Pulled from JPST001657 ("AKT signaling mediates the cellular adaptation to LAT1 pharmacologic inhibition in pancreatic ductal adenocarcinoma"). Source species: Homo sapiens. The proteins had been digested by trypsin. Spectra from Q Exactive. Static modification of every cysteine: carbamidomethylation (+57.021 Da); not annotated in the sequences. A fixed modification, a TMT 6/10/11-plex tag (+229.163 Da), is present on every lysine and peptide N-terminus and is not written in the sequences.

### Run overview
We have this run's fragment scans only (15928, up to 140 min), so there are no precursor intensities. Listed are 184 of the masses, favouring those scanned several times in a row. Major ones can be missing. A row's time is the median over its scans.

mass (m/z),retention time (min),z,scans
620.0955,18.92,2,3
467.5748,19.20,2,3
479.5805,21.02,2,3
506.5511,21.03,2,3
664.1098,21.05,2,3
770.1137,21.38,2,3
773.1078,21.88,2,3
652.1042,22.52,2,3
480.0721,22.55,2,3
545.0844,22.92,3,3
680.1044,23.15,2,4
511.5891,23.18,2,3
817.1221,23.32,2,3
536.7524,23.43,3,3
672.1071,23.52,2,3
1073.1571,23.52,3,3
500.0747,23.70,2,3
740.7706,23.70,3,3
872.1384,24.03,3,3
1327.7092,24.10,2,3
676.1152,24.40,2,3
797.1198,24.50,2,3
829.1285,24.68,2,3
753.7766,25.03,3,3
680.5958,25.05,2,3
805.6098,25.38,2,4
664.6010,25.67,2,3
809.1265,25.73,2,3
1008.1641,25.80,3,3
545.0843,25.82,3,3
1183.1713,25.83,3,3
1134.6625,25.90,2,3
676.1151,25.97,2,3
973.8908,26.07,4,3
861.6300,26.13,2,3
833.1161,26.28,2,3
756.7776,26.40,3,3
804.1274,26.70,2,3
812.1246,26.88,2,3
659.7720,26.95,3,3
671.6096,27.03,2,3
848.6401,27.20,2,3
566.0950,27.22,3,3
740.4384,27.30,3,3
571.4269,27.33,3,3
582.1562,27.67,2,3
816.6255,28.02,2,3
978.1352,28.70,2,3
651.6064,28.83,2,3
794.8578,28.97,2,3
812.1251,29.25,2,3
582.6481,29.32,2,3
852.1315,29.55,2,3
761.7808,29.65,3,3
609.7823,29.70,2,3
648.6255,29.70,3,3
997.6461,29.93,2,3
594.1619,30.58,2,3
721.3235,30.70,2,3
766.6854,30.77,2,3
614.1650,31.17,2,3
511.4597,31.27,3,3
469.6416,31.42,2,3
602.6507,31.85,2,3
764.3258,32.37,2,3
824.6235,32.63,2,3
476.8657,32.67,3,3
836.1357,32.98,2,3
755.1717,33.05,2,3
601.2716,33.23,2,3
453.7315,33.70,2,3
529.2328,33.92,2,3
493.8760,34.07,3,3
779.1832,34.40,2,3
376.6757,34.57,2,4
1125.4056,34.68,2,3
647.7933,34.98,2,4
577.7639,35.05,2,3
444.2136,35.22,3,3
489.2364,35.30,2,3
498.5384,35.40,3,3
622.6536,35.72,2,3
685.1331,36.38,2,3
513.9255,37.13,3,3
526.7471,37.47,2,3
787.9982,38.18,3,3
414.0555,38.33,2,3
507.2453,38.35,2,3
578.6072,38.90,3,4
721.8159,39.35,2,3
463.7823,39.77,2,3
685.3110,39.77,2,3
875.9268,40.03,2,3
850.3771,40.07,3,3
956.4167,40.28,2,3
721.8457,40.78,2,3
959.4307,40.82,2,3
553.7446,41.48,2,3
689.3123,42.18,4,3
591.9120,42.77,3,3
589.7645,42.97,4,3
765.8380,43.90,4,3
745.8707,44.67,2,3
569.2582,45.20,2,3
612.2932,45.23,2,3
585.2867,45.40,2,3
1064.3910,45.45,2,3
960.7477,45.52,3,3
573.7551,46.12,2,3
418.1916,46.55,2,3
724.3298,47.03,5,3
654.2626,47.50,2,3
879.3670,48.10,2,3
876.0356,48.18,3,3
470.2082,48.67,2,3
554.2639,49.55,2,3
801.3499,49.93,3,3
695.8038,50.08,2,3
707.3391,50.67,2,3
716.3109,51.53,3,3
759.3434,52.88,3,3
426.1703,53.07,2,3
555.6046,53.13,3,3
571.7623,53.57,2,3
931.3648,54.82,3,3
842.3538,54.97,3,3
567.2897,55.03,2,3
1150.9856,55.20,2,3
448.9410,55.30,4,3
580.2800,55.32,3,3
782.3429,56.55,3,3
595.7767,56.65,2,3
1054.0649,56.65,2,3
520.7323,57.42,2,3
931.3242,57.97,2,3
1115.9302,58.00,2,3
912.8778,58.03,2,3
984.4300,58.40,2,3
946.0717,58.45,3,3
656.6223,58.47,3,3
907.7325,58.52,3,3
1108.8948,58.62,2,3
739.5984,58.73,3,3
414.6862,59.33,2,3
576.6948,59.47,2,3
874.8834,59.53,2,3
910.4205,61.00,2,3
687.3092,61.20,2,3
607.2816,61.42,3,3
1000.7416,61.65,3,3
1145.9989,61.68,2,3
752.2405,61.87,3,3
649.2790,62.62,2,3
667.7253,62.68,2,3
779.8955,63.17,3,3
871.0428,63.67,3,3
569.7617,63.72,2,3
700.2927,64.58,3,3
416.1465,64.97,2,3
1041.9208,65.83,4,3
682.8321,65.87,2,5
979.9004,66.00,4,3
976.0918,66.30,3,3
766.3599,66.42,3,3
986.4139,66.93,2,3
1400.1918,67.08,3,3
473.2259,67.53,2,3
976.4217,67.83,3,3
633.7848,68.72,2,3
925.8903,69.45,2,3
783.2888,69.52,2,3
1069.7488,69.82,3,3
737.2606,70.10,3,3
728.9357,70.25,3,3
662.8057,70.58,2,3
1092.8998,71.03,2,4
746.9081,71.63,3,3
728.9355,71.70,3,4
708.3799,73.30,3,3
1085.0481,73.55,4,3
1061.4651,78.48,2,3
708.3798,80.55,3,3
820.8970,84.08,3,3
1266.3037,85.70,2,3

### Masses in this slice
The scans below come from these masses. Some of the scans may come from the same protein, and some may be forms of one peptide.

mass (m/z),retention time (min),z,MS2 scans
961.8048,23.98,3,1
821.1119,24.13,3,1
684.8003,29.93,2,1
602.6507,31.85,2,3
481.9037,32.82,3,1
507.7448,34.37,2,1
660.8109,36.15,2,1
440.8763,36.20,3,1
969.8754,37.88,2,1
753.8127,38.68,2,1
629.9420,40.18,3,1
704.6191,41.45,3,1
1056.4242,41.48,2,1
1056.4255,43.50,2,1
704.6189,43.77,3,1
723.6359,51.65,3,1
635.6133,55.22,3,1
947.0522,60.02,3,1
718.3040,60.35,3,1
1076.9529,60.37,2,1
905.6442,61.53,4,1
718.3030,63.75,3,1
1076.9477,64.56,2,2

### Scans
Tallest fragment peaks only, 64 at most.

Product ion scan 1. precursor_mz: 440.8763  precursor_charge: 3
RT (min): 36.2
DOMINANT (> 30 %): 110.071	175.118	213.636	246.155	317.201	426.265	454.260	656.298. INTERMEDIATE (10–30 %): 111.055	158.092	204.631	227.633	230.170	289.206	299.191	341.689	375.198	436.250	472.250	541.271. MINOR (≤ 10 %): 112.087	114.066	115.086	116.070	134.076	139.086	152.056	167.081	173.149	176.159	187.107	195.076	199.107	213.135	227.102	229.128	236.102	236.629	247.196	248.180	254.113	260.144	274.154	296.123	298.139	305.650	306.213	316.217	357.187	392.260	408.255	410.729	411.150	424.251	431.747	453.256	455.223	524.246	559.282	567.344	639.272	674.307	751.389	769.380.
Assignments:
y(1) +R 175.118
y(2) +A 246.155
y(3) +E 375.198
y(4) +P 472.250
y(4)(2+) 236.629
b(1) +S 317.201
b(2) +H 454.260
b(2)(2+) 227.633
b(3) +L 567.344
b(4)(2+) +D 341.689
y(1)-NH3 158.092
y(2)-NH3 229.128
y(3)-H2O 357.187
y(4)-NH3 455.223
y(5)-H3PO4 541.271
y(6)-H3PO4 656.298
y(7)-H3PO4 769.380
b(2)-H2O 436.250
b(5)-H3PO4 751.389
a(1) 289.206
a(2) 426.265
int. PE-CO 199.107
int. PE 227.102
int. PEA 298.139
Imm-H 110.071
Imm-R-NH3 112.087
whole tag 230.170
Assignment: SHLDS(ph)PEAR 99%
Protein: RNA-binding protein 42 (RBM42, Q9BTD8)

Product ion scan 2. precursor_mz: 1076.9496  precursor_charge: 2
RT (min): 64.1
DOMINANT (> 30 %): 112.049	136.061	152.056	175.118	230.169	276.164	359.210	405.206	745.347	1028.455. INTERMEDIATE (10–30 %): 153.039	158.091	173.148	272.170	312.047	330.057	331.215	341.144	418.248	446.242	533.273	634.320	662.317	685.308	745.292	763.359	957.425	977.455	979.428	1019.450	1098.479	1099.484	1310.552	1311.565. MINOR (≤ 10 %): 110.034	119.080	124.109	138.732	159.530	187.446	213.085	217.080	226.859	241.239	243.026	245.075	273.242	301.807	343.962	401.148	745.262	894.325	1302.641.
Assignments:
y(1) +R 175.118
y(2) +T 276.164
y(3) +E 405.206
y(9) 1098.479
y(11) +PD 1310.552
b(1) +E 359.210
b(2) +S 446.242
b(3) +S 533.273
b(4) +E 662.317
y(1)-NH3 158.091
b(5)-H3PO4 745.347
b(7)-H3PO4 957.425
a(1) 331.215
a(2) 418.248
a(4) 634.320
int. PDQ 341.144
whole tag 230.169
y(9) isotope 1099.484
y(11) isotope 1311.565
Assignment: ESSET(ph)PDQFMTADETR 99%
Protein: CD44 antigen (CD44, P16070)

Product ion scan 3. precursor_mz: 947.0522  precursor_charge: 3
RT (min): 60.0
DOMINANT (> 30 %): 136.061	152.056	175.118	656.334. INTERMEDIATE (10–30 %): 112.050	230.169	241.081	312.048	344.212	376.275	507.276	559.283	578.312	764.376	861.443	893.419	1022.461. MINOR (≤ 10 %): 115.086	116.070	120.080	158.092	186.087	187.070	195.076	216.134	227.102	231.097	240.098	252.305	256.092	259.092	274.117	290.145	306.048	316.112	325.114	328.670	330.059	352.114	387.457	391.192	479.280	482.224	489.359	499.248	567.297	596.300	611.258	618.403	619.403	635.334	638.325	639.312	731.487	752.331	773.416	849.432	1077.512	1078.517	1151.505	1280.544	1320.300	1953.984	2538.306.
Assignments:
y(1) +R 175.118
y(2) +D 290.145
y(3) +T 391.192
y(5) +PA 559.283
y(6) +P 656.334
y(6)(2+) 328.670
b(1) +N 344.212
b(2) +Y 507.276
b(3) +A 578.312
b(4) +G 635.334
b(5) +E 764.376
b(6) +E 893.419
b(7) +E 1022.461
b(8) +E 1151.505
b(9) +E 1280.544
y(1)-NH3 158.092
y(6)-H2O 638.325
y(6)-NH3 639.312
a(2) 479.280
int. GE 187.070
int. EE-CO 231.097
int. EE-H2O 241.081
int. EE 259.092
int. GEE 316.112
int. PPATD 482.224
Imm-F 120.080
whole tag 230.169
Assignment: NYAGEEEEEGSGSS(ph)EGFDPPATDR 45% / NYAGEEEEEGSGS(ph)SEGFDPPATDR 30% / NYAGEEEEEGS(ph)GSSEGFDPPATDR 25%
The fragments leave the site open.
Protein: Y-box-binding protein 3 (YBX3, P16989)

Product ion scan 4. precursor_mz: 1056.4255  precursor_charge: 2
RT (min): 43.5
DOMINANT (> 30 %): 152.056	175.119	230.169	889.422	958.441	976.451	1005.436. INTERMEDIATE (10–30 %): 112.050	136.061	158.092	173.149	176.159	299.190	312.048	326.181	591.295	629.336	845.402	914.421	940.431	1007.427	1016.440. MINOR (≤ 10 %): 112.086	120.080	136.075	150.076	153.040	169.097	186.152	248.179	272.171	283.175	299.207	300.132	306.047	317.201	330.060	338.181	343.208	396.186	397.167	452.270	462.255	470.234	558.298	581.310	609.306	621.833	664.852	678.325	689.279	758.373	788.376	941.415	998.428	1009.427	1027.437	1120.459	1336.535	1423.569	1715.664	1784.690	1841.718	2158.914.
Assignments:
y(1) +R 175.119
y(3) +PA 343.208
y(6) +AGS 558.298
y(7) +A 629.336
y(8) +E 758.373
y(9) +S 845.402
y(10) +C 1005.436
y(11) +D 1120.459
y(13) +SE 1336.535
y(14) +S 1423.569
y(16) +YE 1715.664
b(1) +S(ph) 397.167
b(3) +YE 689.279
y(1)-NH3 158.092
y(3)-NH3 326.181
y(5)-NH3 470.234
b(2)-H3PO4 462.255
b(3)-H3PO4 591.295
b(4)-H3PO4 678.325
b(7)-H3PO4 1009.427
precursor-H3PO4(2+) 1007.427
Imm-R-NH3 112.086
Imm-Y 136.075
whole tag 230.169
Assignment: S(ph)YESSEDCSEAAGSPAR 99%
Protein: RNA demethylase ALKBH5 (ALKBH5, Q6P6C2)

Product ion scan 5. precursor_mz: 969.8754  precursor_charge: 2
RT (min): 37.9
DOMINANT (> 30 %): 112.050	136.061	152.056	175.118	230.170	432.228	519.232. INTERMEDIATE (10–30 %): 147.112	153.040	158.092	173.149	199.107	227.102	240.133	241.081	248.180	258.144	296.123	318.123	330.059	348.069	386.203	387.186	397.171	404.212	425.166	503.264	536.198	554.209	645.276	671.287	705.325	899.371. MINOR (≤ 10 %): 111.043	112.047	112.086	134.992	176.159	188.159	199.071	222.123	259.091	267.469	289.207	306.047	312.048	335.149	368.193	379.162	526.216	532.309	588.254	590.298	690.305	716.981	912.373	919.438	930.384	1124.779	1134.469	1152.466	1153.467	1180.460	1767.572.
Assignments:
y(1) +R 175.118
y(2) +C 335.149
y(4) +PS 519.232
b(2) +SD 432.228
b(3) +A 503.264
b(4) +S 590.298
b(5) +D 705.325
b(9) 1152.466
y(1)-NH3 158.092
y(2)-NH3 318.123
y(5)-H3PO4 588.254
a(1) 289.207
Imm-R-NH3 112.086
whole tag 230.170
b(9) isotope 1153.467
Assignment: SDASDMNSDTS(ph)PSCR 95%
Protein: Proline and serine-rich protein 2 (PROSER2, Q86WR7)

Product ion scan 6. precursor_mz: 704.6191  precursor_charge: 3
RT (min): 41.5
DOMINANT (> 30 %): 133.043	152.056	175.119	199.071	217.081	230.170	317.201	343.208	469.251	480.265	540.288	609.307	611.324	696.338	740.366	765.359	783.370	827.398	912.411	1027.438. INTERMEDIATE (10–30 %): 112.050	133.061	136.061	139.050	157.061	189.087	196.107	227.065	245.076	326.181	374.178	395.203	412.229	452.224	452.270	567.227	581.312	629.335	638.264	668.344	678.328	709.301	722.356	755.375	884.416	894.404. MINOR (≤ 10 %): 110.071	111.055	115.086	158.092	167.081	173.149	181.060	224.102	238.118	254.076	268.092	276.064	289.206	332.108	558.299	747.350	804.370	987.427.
Assignments:
y(1) +R 175.119
y(3) +PA 343.208
y(5) +GS(ph) 567.227
y(6) +A 638.264
y(7) +A 709.301
b(1) +S 317.201
b(2) +Y 480.265
b(3) +E 609.307
b(4) +S 696.338
b(5) +S 783.370
b(6) +E 912.411
b(7) +D 1027.438
y(1)-NH3 158.092
y(3)-NH3 326.181
y(4)-H3PO4 412.229
y(5)-H3PO4 469.251
y(6)-H3PO4 540.288
y(7)-H3PO4 611.324
y(8)-H3PO4 740.366
y(9)-H3PO4 827.398
y(10)-H3PO4 987.427
b(4)-H2O 678.328
b(5)-H2O 765.359
b(6)-H2O 894.404
a(1) 289.206
a(2) 452.270
a(3) 581.312
a(4) 668.344
a(5) 755.375
a(6) 884.416
int. ES-CO 189.087
int. ES-H2O 199.071
int. ES 217.081
int. ED-H2O 227.065
int. ED 245.076
int. DC 276.064
int. SED 332.108
Imm-C(cam) 133.043
whole tag 230.170
Assignment: SYESSEDCSEAAGS(ph)PAR 99%
Protein: RNA demethylase ALKBH5 (ALKBH5, Q6P6C2)

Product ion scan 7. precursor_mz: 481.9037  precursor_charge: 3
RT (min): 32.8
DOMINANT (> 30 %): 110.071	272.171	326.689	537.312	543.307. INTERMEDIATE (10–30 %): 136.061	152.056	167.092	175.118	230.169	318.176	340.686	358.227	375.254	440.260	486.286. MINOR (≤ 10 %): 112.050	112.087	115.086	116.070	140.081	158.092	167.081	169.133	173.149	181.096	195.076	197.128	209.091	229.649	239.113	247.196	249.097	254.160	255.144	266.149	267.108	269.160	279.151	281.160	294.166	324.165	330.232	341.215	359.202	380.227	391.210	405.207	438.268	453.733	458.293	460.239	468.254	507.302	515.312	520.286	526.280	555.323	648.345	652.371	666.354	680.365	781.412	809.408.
Assignments:
y(1) +R 175.118
y(2) +P 272.171
b(1) +Q 358.227
b(2) +Q 486.286
b(3) +G 543.307
b(4) +H 680.365
b(4)(2+) 340.686
b(5) +E 809.408
b(5)(2+) 405.207
b(6)(2+) +P 453.733
y(1)-NH3 158.092
y(2)-H2O 254.160
y(2)-NH3 255.144
y(4)-H3PO4 440.260
y(5)-H3PO4 537.312
y(5)-H3PO4(2+) 269.160
y(6)-H3PO4 666.354
b(3)-NH3 526.280
a(1) 330.232
a(2) 458.293
a(3) 515.312
a(4) 652.371
a(5) 781.412
int. PV-CO 169.133
int. PV 197.128
int. HE-CO 239.113
int. HE-H2O 249.097
int. HE 267.108
Imm-H 110.071
Imm-R-NH3 112.087
whole tag 230.169
Assignment: QQGHEPVS(ph)PR 99%
Protein: WW domain-containing adapter protein with coiled-coil (WAC, Q9BTA9)

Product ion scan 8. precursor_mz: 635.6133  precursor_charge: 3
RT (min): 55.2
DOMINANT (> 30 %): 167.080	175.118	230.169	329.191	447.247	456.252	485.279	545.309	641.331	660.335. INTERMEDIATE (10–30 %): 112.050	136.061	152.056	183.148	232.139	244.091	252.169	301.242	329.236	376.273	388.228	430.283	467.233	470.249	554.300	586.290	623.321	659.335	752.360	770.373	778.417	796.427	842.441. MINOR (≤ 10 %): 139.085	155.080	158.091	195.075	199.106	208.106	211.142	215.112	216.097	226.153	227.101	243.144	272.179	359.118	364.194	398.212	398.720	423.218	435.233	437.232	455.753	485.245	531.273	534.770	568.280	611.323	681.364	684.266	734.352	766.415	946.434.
Assignments:
y(1) +R 175.118
y(2) +G 232.139
y(4) +GV 388.228
y(5) +P 485.279
y(5)(2+) 243.144
b(1) +V 329.236
b(2) +T 430.283
y(1)-NH3 158.091
y(2)-NH3 215.112
y(6)-H3PO4 554.300
y(7)-H3PO4 641.331
y(8)-H3PO4 770.373
a(1) 301.242
whole tag 230.169
Assignment: VTNDIS(ph)PESS(ph)PGVGR with an M+1 precursor 75% / other 25%
Protein: Pericentriolar material 1 protein (PCM1, Q15154), if the peptide is right

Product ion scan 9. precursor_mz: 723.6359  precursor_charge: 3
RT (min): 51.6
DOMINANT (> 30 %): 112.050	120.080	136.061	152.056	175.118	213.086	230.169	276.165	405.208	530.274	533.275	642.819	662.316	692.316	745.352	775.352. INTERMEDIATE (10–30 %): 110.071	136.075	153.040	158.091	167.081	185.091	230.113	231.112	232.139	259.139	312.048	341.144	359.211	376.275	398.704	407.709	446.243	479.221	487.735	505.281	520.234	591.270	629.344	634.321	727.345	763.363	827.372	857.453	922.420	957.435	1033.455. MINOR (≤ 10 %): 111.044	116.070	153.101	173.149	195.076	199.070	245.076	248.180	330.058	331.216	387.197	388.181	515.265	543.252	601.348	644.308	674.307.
Compared with scan 2, this peptide measures about 16.00 Da heavier. The peaks in common include that scan's b(1), b(2), b(3), b(4), y(1), y(2) and y(3).
Assignments:
y(1) +R 175.118
y(2) +T 276.165
y(3) +E 405.208
y(4) +D 520.234
y(5) +A 591.270
y(6) +T 692.316
b(1) +E 359.211
b(2) +S 446.243
b(3) +S 533.275
b(4) +E 662.316
y(1)-NH3 158.091
y(2)-NH3 259.139
y(3)-H2O 387.197
y(3)-NH3 388.181
y(6)-H2O 674.307
y(7)-CH4SO 775.352
y(8)-CH4SO 922.420
b(3)-H2O 515.265
b(4)-H2O 644.308
b(5)-H3PO4 745.352
b(7)-H3PO4 957.435
a(1) 331.216
a(3) 505.281
a(4) 634.321
int. PDQ 341.144
Imm-F 120.080
whole tag 230.169
Assignment: ESSET(ph)PDQFM(ox)TADETR 95%
Protein: CD44 antigen (CD44, P16070)

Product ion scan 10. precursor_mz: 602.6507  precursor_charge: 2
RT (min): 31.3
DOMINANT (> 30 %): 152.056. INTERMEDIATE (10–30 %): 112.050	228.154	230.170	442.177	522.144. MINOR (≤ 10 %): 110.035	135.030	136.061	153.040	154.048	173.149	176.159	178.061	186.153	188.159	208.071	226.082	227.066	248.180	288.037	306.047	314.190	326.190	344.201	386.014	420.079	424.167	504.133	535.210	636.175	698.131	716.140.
Assignments: -
Assignment: not identified

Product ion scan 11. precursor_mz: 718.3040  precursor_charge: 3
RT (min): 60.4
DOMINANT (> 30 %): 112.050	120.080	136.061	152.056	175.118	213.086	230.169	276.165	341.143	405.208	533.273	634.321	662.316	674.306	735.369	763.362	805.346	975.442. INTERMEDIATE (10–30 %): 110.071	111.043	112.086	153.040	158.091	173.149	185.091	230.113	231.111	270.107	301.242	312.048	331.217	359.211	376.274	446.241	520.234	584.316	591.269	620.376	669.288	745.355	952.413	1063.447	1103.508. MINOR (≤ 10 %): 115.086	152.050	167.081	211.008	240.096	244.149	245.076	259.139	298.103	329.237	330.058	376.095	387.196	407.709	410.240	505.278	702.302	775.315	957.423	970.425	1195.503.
Same neutral mass as scan 2, at another charge, but 4 min earlier. A modification may sit on another residue here, which would move the fragments between the two sites. Shared peaks include scan 2's b(1), b(2), b(3), b(4), y(1), y(2) and y(3).
Assignments:
y(1) +R 175.118
y(2) +T 276.165
y(3) +E 405.208
y(4) +D 520.234
y(5) +A 591.269
b(1) +E 359.211
b(2) +S 446.241
b(3) +S 533.273
b(4) +E 662.316
b(5) +T 763.362
b(7) +PD 975.442
b(8) +Q 1103.508
y(1)-NH3 158.091
y(2)-NH3 259.139
y(3)-H2O 387.196
y(6)-H3PO4 674.306
y(7)-H3PO4 805.346
y(8)-H3PO4 952.413
y(10)-H3PO4 1195.503
b(5)-H2O 745.355
b(7)-H2O 957.423
a(1) 331.217
a(3) 505.278
a(4) 634.321
a(5) 735.369
int. PD-CO 185.091
int. PD 213.086
int. DE 245.076
int. PDQ 341.143
Imm-R-NH3 112.086
Imm-F 120.080
whole tag 230.169
Assignment: ESSETPDQFMT(ph)ADETR 99%
Protein: CD44 antigen (CD44, P16070)

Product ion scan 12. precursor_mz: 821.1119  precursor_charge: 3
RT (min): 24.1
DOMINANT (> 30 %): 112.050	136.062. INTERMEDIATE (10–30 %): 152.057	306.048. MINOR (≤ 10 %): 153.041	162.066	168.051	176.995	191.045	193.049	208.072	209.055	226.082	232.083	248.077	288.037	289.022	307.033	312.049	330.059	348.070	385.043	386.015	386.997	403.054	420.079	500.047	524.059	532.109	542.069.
Assignments: -
Assignment: no reliable match

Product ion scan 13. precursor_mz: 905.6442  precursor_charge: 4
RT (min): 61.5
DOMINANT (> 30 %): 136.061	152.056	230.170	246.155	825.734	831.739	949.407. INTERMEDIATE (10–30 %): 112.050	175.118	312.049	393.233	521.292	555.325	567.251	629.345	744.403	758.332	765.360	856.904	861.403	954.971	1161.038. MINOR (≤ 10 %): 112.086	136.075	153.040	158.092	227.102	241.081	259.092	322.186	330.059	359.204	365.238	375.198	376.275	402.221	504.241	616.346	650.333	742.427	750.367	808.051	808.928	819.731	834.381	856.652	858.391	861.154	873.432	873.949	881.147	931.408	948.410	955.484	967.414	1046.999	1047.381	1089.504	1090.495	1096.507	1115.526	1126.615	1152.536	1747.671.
Assignments:
y(1) +R 175.118
y(2) +A 246.155
y(3) +E 375.198
y(4) +E 504.241
y(8)(2+) 616.346
y(10)(2+) +QQ 744.403
y(11)(2+) +E 808.928
y(13)(2+) +YE 954.971
y(18)(3+) 858.391
b(1) +Y 393.233
b(2) +Q 521.292
b(3) +E 650.333
b(4) +D 765.360
b(6) +S(ph)D 1047.381
y(1)-NH3 158.092
y(15)-H3PO4(2+) 1046.999
b(5)-H3PO4 834.381
b(6)-H3PO4 949.407
a(1) 365.238
precursor-H3PO4(4+) 881.147
Imm-R-NH3 112.086
Imm-Y 136.075
whole tag 230.170
Assignment: YQEDS(ph)DPERS(ph)DYEEQQLQKEEEAR 95%
Protein: RNA demethylase ALKBH5 (ALKBH5, Q6P6C2)

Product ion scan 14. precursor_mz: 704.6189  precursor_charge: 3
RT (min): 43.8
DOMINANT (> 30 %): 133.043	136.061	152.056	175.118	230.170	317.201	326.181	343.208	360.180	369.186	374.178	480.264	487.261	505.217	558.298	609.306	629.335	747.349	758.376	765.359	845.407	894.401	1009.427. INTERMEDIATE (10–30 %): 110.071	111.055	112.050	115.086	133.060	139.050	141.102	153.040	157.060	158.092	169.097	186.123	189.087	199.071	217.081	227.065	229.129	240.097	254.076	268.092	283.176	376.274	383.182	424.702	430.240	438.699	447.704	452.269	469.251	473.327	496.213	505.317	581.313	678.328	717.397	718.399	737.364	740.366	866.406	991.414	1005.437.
Same precursor as scan 6, but 2 min later. A modification may sit on another residue here, which would move the fragments between the two sites. Shared peaks include scan 6's b(1), b(2), b(3), y(1) and y(3).
Assignments:
y(1) +R 175.118
y(3) +PA 343.208
y(4) +S 430.240
y(5) +G 487.261
y(6) +A 558.298
y(7) +A 629.335
y(8) +E 758.376
y(9) +S 845.407
y(10) +C 1005.437
b(1) +S 317.201
b(2) +Y 480.264
b(3) +E 609.306
y(1)-NH3 158.092
y(2)-NH3 229.129
y(3)-NH3 326.181
y(5)-H2O 469.251
y(8)-H2O 740.366
b(4)-H3PO4 678.328
b(5)-H3PO4 765.359
b(6)-H3PO4 894.401
b(7)-H3PO4 1009.427
a(2) 452.269
a(3) 581.313
int. PA-CO 141.102
int. PA 169.097
int. SE-CO 189.087
int. SE-H2O 199.071
int. SE 217.081
Imm-C(cam) 133.043
whole tag 230.170
Assignment: SYES(ph)SEDCSEAAGSPAR 70% / SYESS(ph)EDCSEAAGSPAR 25%
The fragments leave the site open.
Protein: RNA demethylase ALKBH5 (ALKBH5, Q6P6C2)

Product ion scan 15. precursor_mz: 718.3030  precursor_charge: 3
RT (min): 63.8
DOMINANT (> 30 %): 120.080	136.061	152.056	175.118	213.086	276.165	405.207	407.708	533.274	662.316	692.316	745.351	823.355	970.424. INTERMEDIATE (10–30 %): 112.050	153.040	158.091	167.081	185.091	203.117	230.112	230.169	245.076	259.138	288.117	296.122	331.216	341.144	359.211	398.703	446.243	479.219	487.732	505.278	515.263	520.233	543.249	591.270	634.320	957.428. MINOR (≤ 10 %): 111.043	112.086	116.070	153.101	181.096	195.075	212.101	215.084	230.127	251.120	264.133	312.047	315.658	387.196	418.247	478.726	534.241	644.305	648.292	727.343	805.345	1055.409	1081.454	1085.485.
The same neutral mass as scan 2, in a different charge state and at about the same time. Recurring here: scan 2's b(1), b(2), b(3), b(4), y(1), y(2) and y(3).
Assignments:
y(1) +R 175.118
y(2) +T 276.165
y(3) +E 405.207
y(4) +D 520.233
y(5) +A 591.270
y(6) +T 692.316
y(7) +M 823.355
y(8) +F 970.424
b(1) +E 359.211
b(2) +S 446.243
b(3) +S 533.274
b(4) +E 662.316
b(7) +T(ph)PD 1055.409
y(1)-NH3 158.091
y(2)-NH3 259.138
y(3)-H2O 387.196
y(7)-H2O 805.345
y(9)-NH3 1081.454
b(3)-H2O 515.263
b(4)-H2O 644.305
b(5)-H3PO4 745.351
b(7)-H3PO4 957.428
b(8)-H3PO4 1085.485
a(1) 331.216
a(2) 418.247
a(3) 505.278
a(4) 634.320
int. PD-CO 185.091
int. PD 213.086
int. DE 245.076
int. TAD 288.117
int. PDQ 341.144
Imm-R-NH3 112.086
Imm-F 120.080
whole tag 230.169
Assignment: ESSET(ph)PDQFMTADETR 99%
Protein: CD44 antigen (CD44, P16070)

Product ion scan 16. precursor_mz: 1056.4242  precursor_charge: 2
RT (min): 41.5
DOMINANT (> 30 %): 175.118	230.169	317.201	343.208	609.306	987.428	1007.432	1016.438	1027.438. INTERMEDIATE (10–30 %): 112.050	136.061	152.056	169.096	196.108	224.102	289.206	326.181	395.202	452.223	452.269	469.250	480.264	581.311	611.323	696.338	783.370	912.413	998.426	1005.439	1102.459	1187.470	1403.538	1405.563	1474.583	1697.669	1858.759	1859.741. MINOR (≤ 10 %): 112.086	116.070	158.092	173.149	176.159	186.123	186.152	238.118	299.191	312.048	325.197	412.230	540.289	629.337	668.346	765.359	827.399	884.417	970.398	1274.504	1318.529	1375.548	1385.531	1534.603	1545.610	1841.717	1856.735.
Same neutral mass as scan 6, in a different charge state and at about the same time. The peaks in common include that scan's b(2), b(3), b(4), b(5), b(6), b(7), y(1) and y(3).
Assignments:
y(1) +R 175.118
y(3) +PA 343.208
b(1) +S 317.201
b(2) +Y 480.264
b(3) +E 609.306
b(4) +S 696.338
b(5) +S 783.370
b(6) +E 912.413
b(7) +D 1027.438
b(8) +C 1187.470
b(9) +S 1274.504
b(10) +E 1403.538
b(11) +A 1474.583
b(12) +A 1545.610
y(1)-NH3 158.092
y(3)-H2O 325.197
y(3)-NH3 326.181
y(4)-H3PO4 412.230
y(5)-H3PO4 469.250
y(6)-H3PO4 540.289
y(7)-H3PO4 611.323
y(9)-H3PO4 827.399
y(10)-H3PO4 987.428
y(11)-H3PO4 1102.459
y(13)-H3PO4 1318.529
y(14)-H3PO4 1405.563
y(15)-H3PO4 1534.603
y(16)-H3PO4 1697.669
b(5)-H2O 765.359
b(10)-H2O 1385.531
a(1) 289.206
a(2) 452.269
a(3) 581.311
a(4) 668.346
a(6) 884.417
a(10) 1375.548
precursor-H3PO4(2+) 1007.432
int. PA 169.096
Imm-R-NH3 112.086
whole tag 230.169
Assignment: SYESSEDCSEAAGS(ph)PAR 99%
Protein: RNA demethylase ALKBH5 (ALKBH5, Q6P6C2)

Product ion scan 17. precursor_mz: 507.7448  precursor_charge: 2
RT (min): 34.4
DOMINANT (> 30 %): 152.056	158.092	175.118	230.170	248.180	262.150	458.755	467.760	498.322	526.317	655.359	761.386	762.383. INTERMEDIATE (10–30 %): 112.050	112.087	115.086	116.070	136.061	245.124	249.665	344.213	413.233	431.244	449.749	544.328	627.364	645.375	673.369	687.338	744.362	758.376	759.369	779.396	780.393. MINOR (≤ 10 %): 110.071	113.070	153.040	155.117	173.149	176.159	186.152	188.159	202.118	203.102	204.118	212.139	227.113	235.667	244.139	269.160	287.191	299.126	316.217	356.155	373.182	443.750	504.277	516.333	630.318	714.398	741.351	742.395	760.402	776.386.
Assignments:
y(1) +R 175.118
y(2) +S 262.150
y(4) +LE 504.277
b(1) +G 287.191
b(2) +G 344.213
y(1)-NH3 158.092
y(2)-H2O 244.139
y(2)-NH3 245.124
y(3)-H2O 373.182
y(6)-H3PO4 630.318
b(3)-H3PO4 413.233
b(4)-H3PO4 526.317
b(5)-H3PO4 655.359
b(6)-H3PO4 742.395
a(2) 316.217
precursor-H3PO4(2+) 458.755
Imm-R-NH3 112.087
whole tag 230.170
Assignment: GGS(ph)LESR 95%
Protein: Proline and serine-rich protein 2 (PROSER2, Q86WR7)

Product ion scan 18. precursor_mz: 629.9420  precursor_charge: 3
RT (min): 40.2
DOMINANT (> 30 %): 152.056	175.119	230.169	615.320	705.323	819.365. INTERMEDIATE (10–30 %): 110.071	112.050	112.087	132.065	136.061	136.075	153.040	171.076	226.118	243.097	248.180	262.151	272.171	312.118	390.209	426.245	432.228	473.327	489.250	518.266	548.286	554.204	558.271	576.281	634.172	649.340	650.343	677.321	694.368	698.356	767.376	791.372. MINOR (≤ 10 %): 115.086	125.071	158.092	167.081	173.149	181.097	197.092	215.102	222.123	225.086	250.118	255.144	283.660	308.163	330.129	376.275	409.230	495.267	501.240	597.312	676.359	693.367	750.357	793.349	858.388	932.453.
Assignments:
y(1) +R 175.119
y(2) +S 262.151
y(3) +Q 390.209
y(4) +Q 518.266
y(5) +P 615.320
y(5)(2+) 308.163
b(2) +SD 432.228
b(3) +G 489.250
b(4) +S 576.281
b(5) +E 705.323
b(6) +N 819.365
b(7) +L 932.453
y(1)-NH3 158.092
y(4)-NH3 501.240
y(5)-H2O 597.312
y(6)-H3PO4 698.356
y(7)-H3PO4 858.388
b(4)-H2O 558.271
a(4) 548.286
a(6) 791.372
Imm-R-NH3 112.087
whole tag 230.169
Assignment: SDGSENLCT(ph)PQQSR 99%
Protein: Pericentriolar material 1 protein (PCM1, Q15154)

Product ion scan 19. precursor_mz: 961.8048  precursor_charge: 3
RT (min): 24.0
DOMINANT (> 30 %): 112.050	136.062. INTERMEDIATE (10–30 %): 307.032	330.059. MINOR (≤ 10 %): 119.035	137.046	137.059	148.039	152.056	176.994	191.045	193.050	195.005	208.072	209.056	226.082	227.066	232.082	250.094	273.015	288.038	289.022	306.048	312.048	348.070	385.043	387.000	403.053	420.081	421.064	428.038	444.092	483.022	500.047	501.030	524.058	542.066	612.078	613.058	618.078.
Assignments: -
Assignment: no reliable match

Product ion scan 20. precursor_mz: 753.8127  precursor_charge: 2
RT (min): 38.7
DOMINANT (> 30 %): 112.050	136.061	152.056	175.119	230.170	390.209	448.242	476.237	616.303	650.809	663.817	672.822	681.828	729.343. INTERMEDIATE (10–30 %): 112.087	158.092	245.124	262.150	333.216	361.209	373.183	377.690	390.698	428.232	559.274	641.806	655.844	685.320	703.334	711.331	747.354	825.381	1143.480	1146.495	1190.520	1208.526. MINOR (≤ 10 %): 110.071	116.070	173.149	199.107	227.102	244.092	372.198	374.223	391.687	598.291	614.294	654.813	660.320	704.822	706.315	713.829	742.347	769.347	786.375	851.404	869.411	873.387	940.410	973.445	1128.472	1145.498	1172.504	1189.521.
Assignments:
y(1) +R 175.119
y(2) +S 262.150
y(3) +Q 390.209
y(5) +PE 616.303
b(1) +M 361.209
b(2) +D 476.237
y(1)-NH3 158.092
y(2)-NH3 245.124
y(3)-H2O 372.198
y(3)-NH3 373.183
y(5)-H2O 598.291
y(6)-H3PO4 685.320
y(7)-H3PO4 786.375
b(3)-CH4SO 559.274
b(4)-CH4SO 660.320
b(4)-H2O 706.315
a(1) 333.216
a(2) 448.242
precursor-H3PO4(2+) 704.822
Imm-R-NH3 112.087
whole tag 230.170
Assignment: MDM(ox)TS(ph)PEQSR 60% / MDM(ox)T(ph)SPEQSR 35%
The fragments leave the site open.
Protein: Chromosome alignment-maintaining phosphoprotein 1 (CHAMP1, Q96JM3)

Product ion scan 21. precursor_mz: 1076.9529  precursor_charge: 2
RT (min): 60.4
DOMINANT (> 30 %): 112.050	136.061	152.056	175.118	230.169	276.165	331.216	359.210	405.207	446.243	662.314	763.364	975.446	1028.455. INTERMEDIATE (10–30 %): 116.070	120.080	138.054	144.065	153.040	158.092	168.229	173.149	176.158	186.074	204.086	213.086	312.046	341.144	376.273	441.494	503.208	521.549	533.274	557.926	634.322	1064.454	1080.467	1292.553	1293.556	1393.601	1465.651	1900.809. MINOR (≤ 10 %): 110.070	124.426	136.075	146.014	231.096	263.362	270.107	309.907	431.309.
Same neutral mass as scan 11, in a different charge state and at about the same time. Recurring here: scan 11's b(2), b(3), b(4), b(5), b(7), y(1), y(2) and y(3).
Assignments:
y(1) +R 175.118
y(2) +T 276.165
y(3) +E 405.207
b(1) +E 359.210
b(2) +S 446.243
b(3) +S 533.274
b(4) +E 662.314
b(5) +T 763.364
b(7) +PD 975.446
y(1)-NH3 158.092
y(4)-NH3 503.208
y(9)-H3PO4 1080.467
y(11)-H3PO4 1292.553
y(12)-H3PO4 1393.601
a(1) 331.216
a(4) 634.322
int. PDQ 341.144
Imm-F 120.080
whole tag 230.169
y(11)-H3PO4 isotope 1293.556
Assignment: ESSETPDQFMT(ph)ADETR 99%
Protein: CD44 antigen (CD44, P16070)

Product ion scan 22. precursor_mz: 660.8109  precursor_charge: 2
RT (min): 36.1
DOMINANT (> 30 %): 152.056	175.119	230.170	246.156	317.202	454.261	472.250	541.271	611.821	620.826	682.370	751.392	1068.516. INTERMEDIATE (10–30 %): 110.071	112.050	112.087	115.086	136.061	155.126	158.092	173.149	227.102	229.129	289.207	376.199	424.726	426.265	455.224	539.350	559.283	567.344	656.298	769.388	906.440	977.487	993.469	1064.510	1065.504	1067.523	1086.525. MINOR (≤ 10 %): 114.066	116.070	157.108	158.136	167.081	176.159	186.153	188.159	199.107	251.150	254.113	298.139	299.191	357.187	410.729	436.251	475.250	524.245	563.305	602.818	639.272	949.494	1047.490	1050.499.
The same neutral mass as scan 1, at another charge and at about the same time. Recurring here: scan 1's b(1), b(2), b(3), y(1), y(2) and y(4).
Assignments:
y(1) +R 175.119
y(2) +A 246.156
y(4) +PE 472.250
b(1) +S 317.202
b(2) +H 454.261
b(3) +L 567.344
b(4) +D 682.370
y(1)-H2O 157.108
y(1)-NH3 158.092
y(2)-NH3 229.129
y(3)-H2O 357.187
y(4)-NH3 455.224
y(5)-H3PO4 541.271
y(6)-H3PO4 656.298
y(7)-H3PO4 769.388
y(8)-H3PO4 906.440
b(2)-H2O 436.251
b(5)-H3PO4 751.392
b(5)-H3PO4(2+) 376.199
b(6)-H3PO4(2+) 424.726
b(7)-H3PO4 977.487
a(1) 289.207
a(2) 426.265
a(3) 539.350
precursor-H3PO4(2+) 611.821
int. PE-CO 199.107
int. PE 227.102
int. HL 251.150
int. PEA 298.139
Imm-H 110.071
Imm-R-NH3 112.087
whole tag 230.170
Assignment: SHLDS(ph)PEAR 99%
Protein: RNA-binding protein 42 (RBM42, Q9BTD8)

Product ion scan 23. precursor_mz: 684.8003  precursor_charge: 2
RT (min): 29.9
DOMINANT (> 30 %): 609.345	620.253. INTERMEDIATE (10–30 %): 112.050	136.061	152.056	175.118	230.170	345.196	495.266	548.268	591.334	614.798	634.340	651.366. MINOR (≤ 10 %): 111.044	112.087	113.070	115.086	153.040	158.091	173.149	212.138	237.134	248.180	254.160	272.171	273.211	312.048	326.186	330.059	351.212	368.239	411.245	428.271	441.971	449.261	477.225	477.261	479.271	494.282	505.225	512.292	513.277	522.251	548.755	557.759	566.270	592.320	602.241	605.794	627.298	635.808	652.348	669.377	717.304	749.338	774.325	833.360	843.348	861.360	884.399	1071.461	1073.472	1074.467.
Assignments:
y(1) +R 175.118
y(3) +PR 428.271
y(6) +PGS(ph) 749.338
b(1) +D 345.196
b(2) +C 505.225
b(3) +D 620.253
b(4) +P 717.304
b(5) +G 774.325
y(1)-NH3 158.091
y(3)-NH3 411.245
y(6)-H3PO4 651.366
y(6)-H3PO4(2+) 326.186
b(3)-H2O 602.241
b(6)-H3PO4 843.348
b(8)-H3PO4(2+) 548.755
precursor-H3PO4(2+) 635.808
int. PR 254.160
Imm-R-NH3 112.087
whole tag 230.170
Assignment: DCDPGS(ph)PRR 99%
Protein: Vigilin (HDLBP, Q00341)

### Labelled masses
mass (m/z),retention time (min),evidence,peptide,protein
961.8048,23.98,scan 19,unknown,-
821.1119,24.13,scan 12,unknown,-
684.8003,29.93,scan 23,DCDPGS(ph)PRR,HDLBP
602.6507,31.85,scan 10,unknown,-
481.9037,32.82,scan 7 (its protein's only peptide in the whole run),QQGHEPVS(ph)PR,WAC (rests on one peptide)
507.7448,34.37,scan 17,GGS(ph)LESR,PROSER2
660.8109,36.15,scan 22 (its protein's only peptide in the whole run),SHLDS(ph)PEAR,RBM42 (rests on one peptide)
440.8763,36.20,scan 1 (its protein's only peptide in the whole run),SHLDS(ph)PEAR,RBM42 (rests on one peptide)
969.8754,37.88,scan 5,SDASDMNSDTS(ph)PSCR,PROSER2
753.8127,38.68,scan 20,MDM(ox)TS(ph)PEQSR (site uncertain),CHAMP1
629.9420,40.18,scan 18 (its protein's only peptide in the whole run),SDGSENLCT(ph)PQQSR,PCM1 (rests on one peptide)
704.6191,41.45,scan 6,SYESSEDCSEAAGS(ph)PAR,ALKBH5
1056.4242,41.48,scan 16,SYESSEDCSEAAGS(ph)PAR,ALKBH5
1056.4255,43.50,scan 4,S(ph)YESSEDCSEAAGSPAR,ALKBH5
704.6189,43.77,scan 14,SYES(ph)SEDCSEAAGSPAR (site uncertain),ALKBH5
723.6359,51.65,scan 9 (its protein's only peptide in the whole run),ESSET(ph)PDQFM(ox)TADETR,CD44 (rests on one peptide)
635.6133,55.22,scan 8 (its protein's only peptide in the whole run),VTNDIS(ph)PESS(ph)PGVGR with an M+1 precursor (uncertain),"PCM1, if the peptide is right (rests on one peptide)"
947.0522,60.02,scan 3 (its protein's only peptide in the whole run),NYAGEEEEEGSGSS(ph)EGFDPPATDR (site uncertain),YBX3 (rests on one peptide)
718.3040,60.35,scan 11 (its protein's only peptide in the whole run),ESSETPDQFMT(ph)ADETR,CD44 (rests on one peptide)
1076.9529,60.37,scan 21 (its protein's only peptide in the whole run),ESSETPDQFMT(ph)ADETR,CD44 (rests on one peptide)
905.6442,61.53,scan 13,YQEDS(ph)DPERS(ph)DYEEQQLQKEEEAR,ALKBH5
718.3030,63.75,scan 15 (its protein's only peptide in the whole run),ESSET(ph)PDQFMTADETR,CD44 (rests on one peptide)
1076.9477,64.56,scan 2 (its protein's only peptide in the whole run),ESSET(ph)PDQFMTADETR,CD44 (rests on one peptide)

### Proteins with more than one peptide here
- Scans 4, 6, 13, 14 and 16: 2 peptides of RNA demethylase ALKBH5 (ALKBH5, Q6P6C2). These scans cover residues 60-83 and 371-387 of its 394 residues.
- Scans 5 and 17: 2 peptides of Proline and serine-rich protein 2 (PROSER2, Q86WR7). These scans cover residues 8-22 and 29-35 of its 435 residues.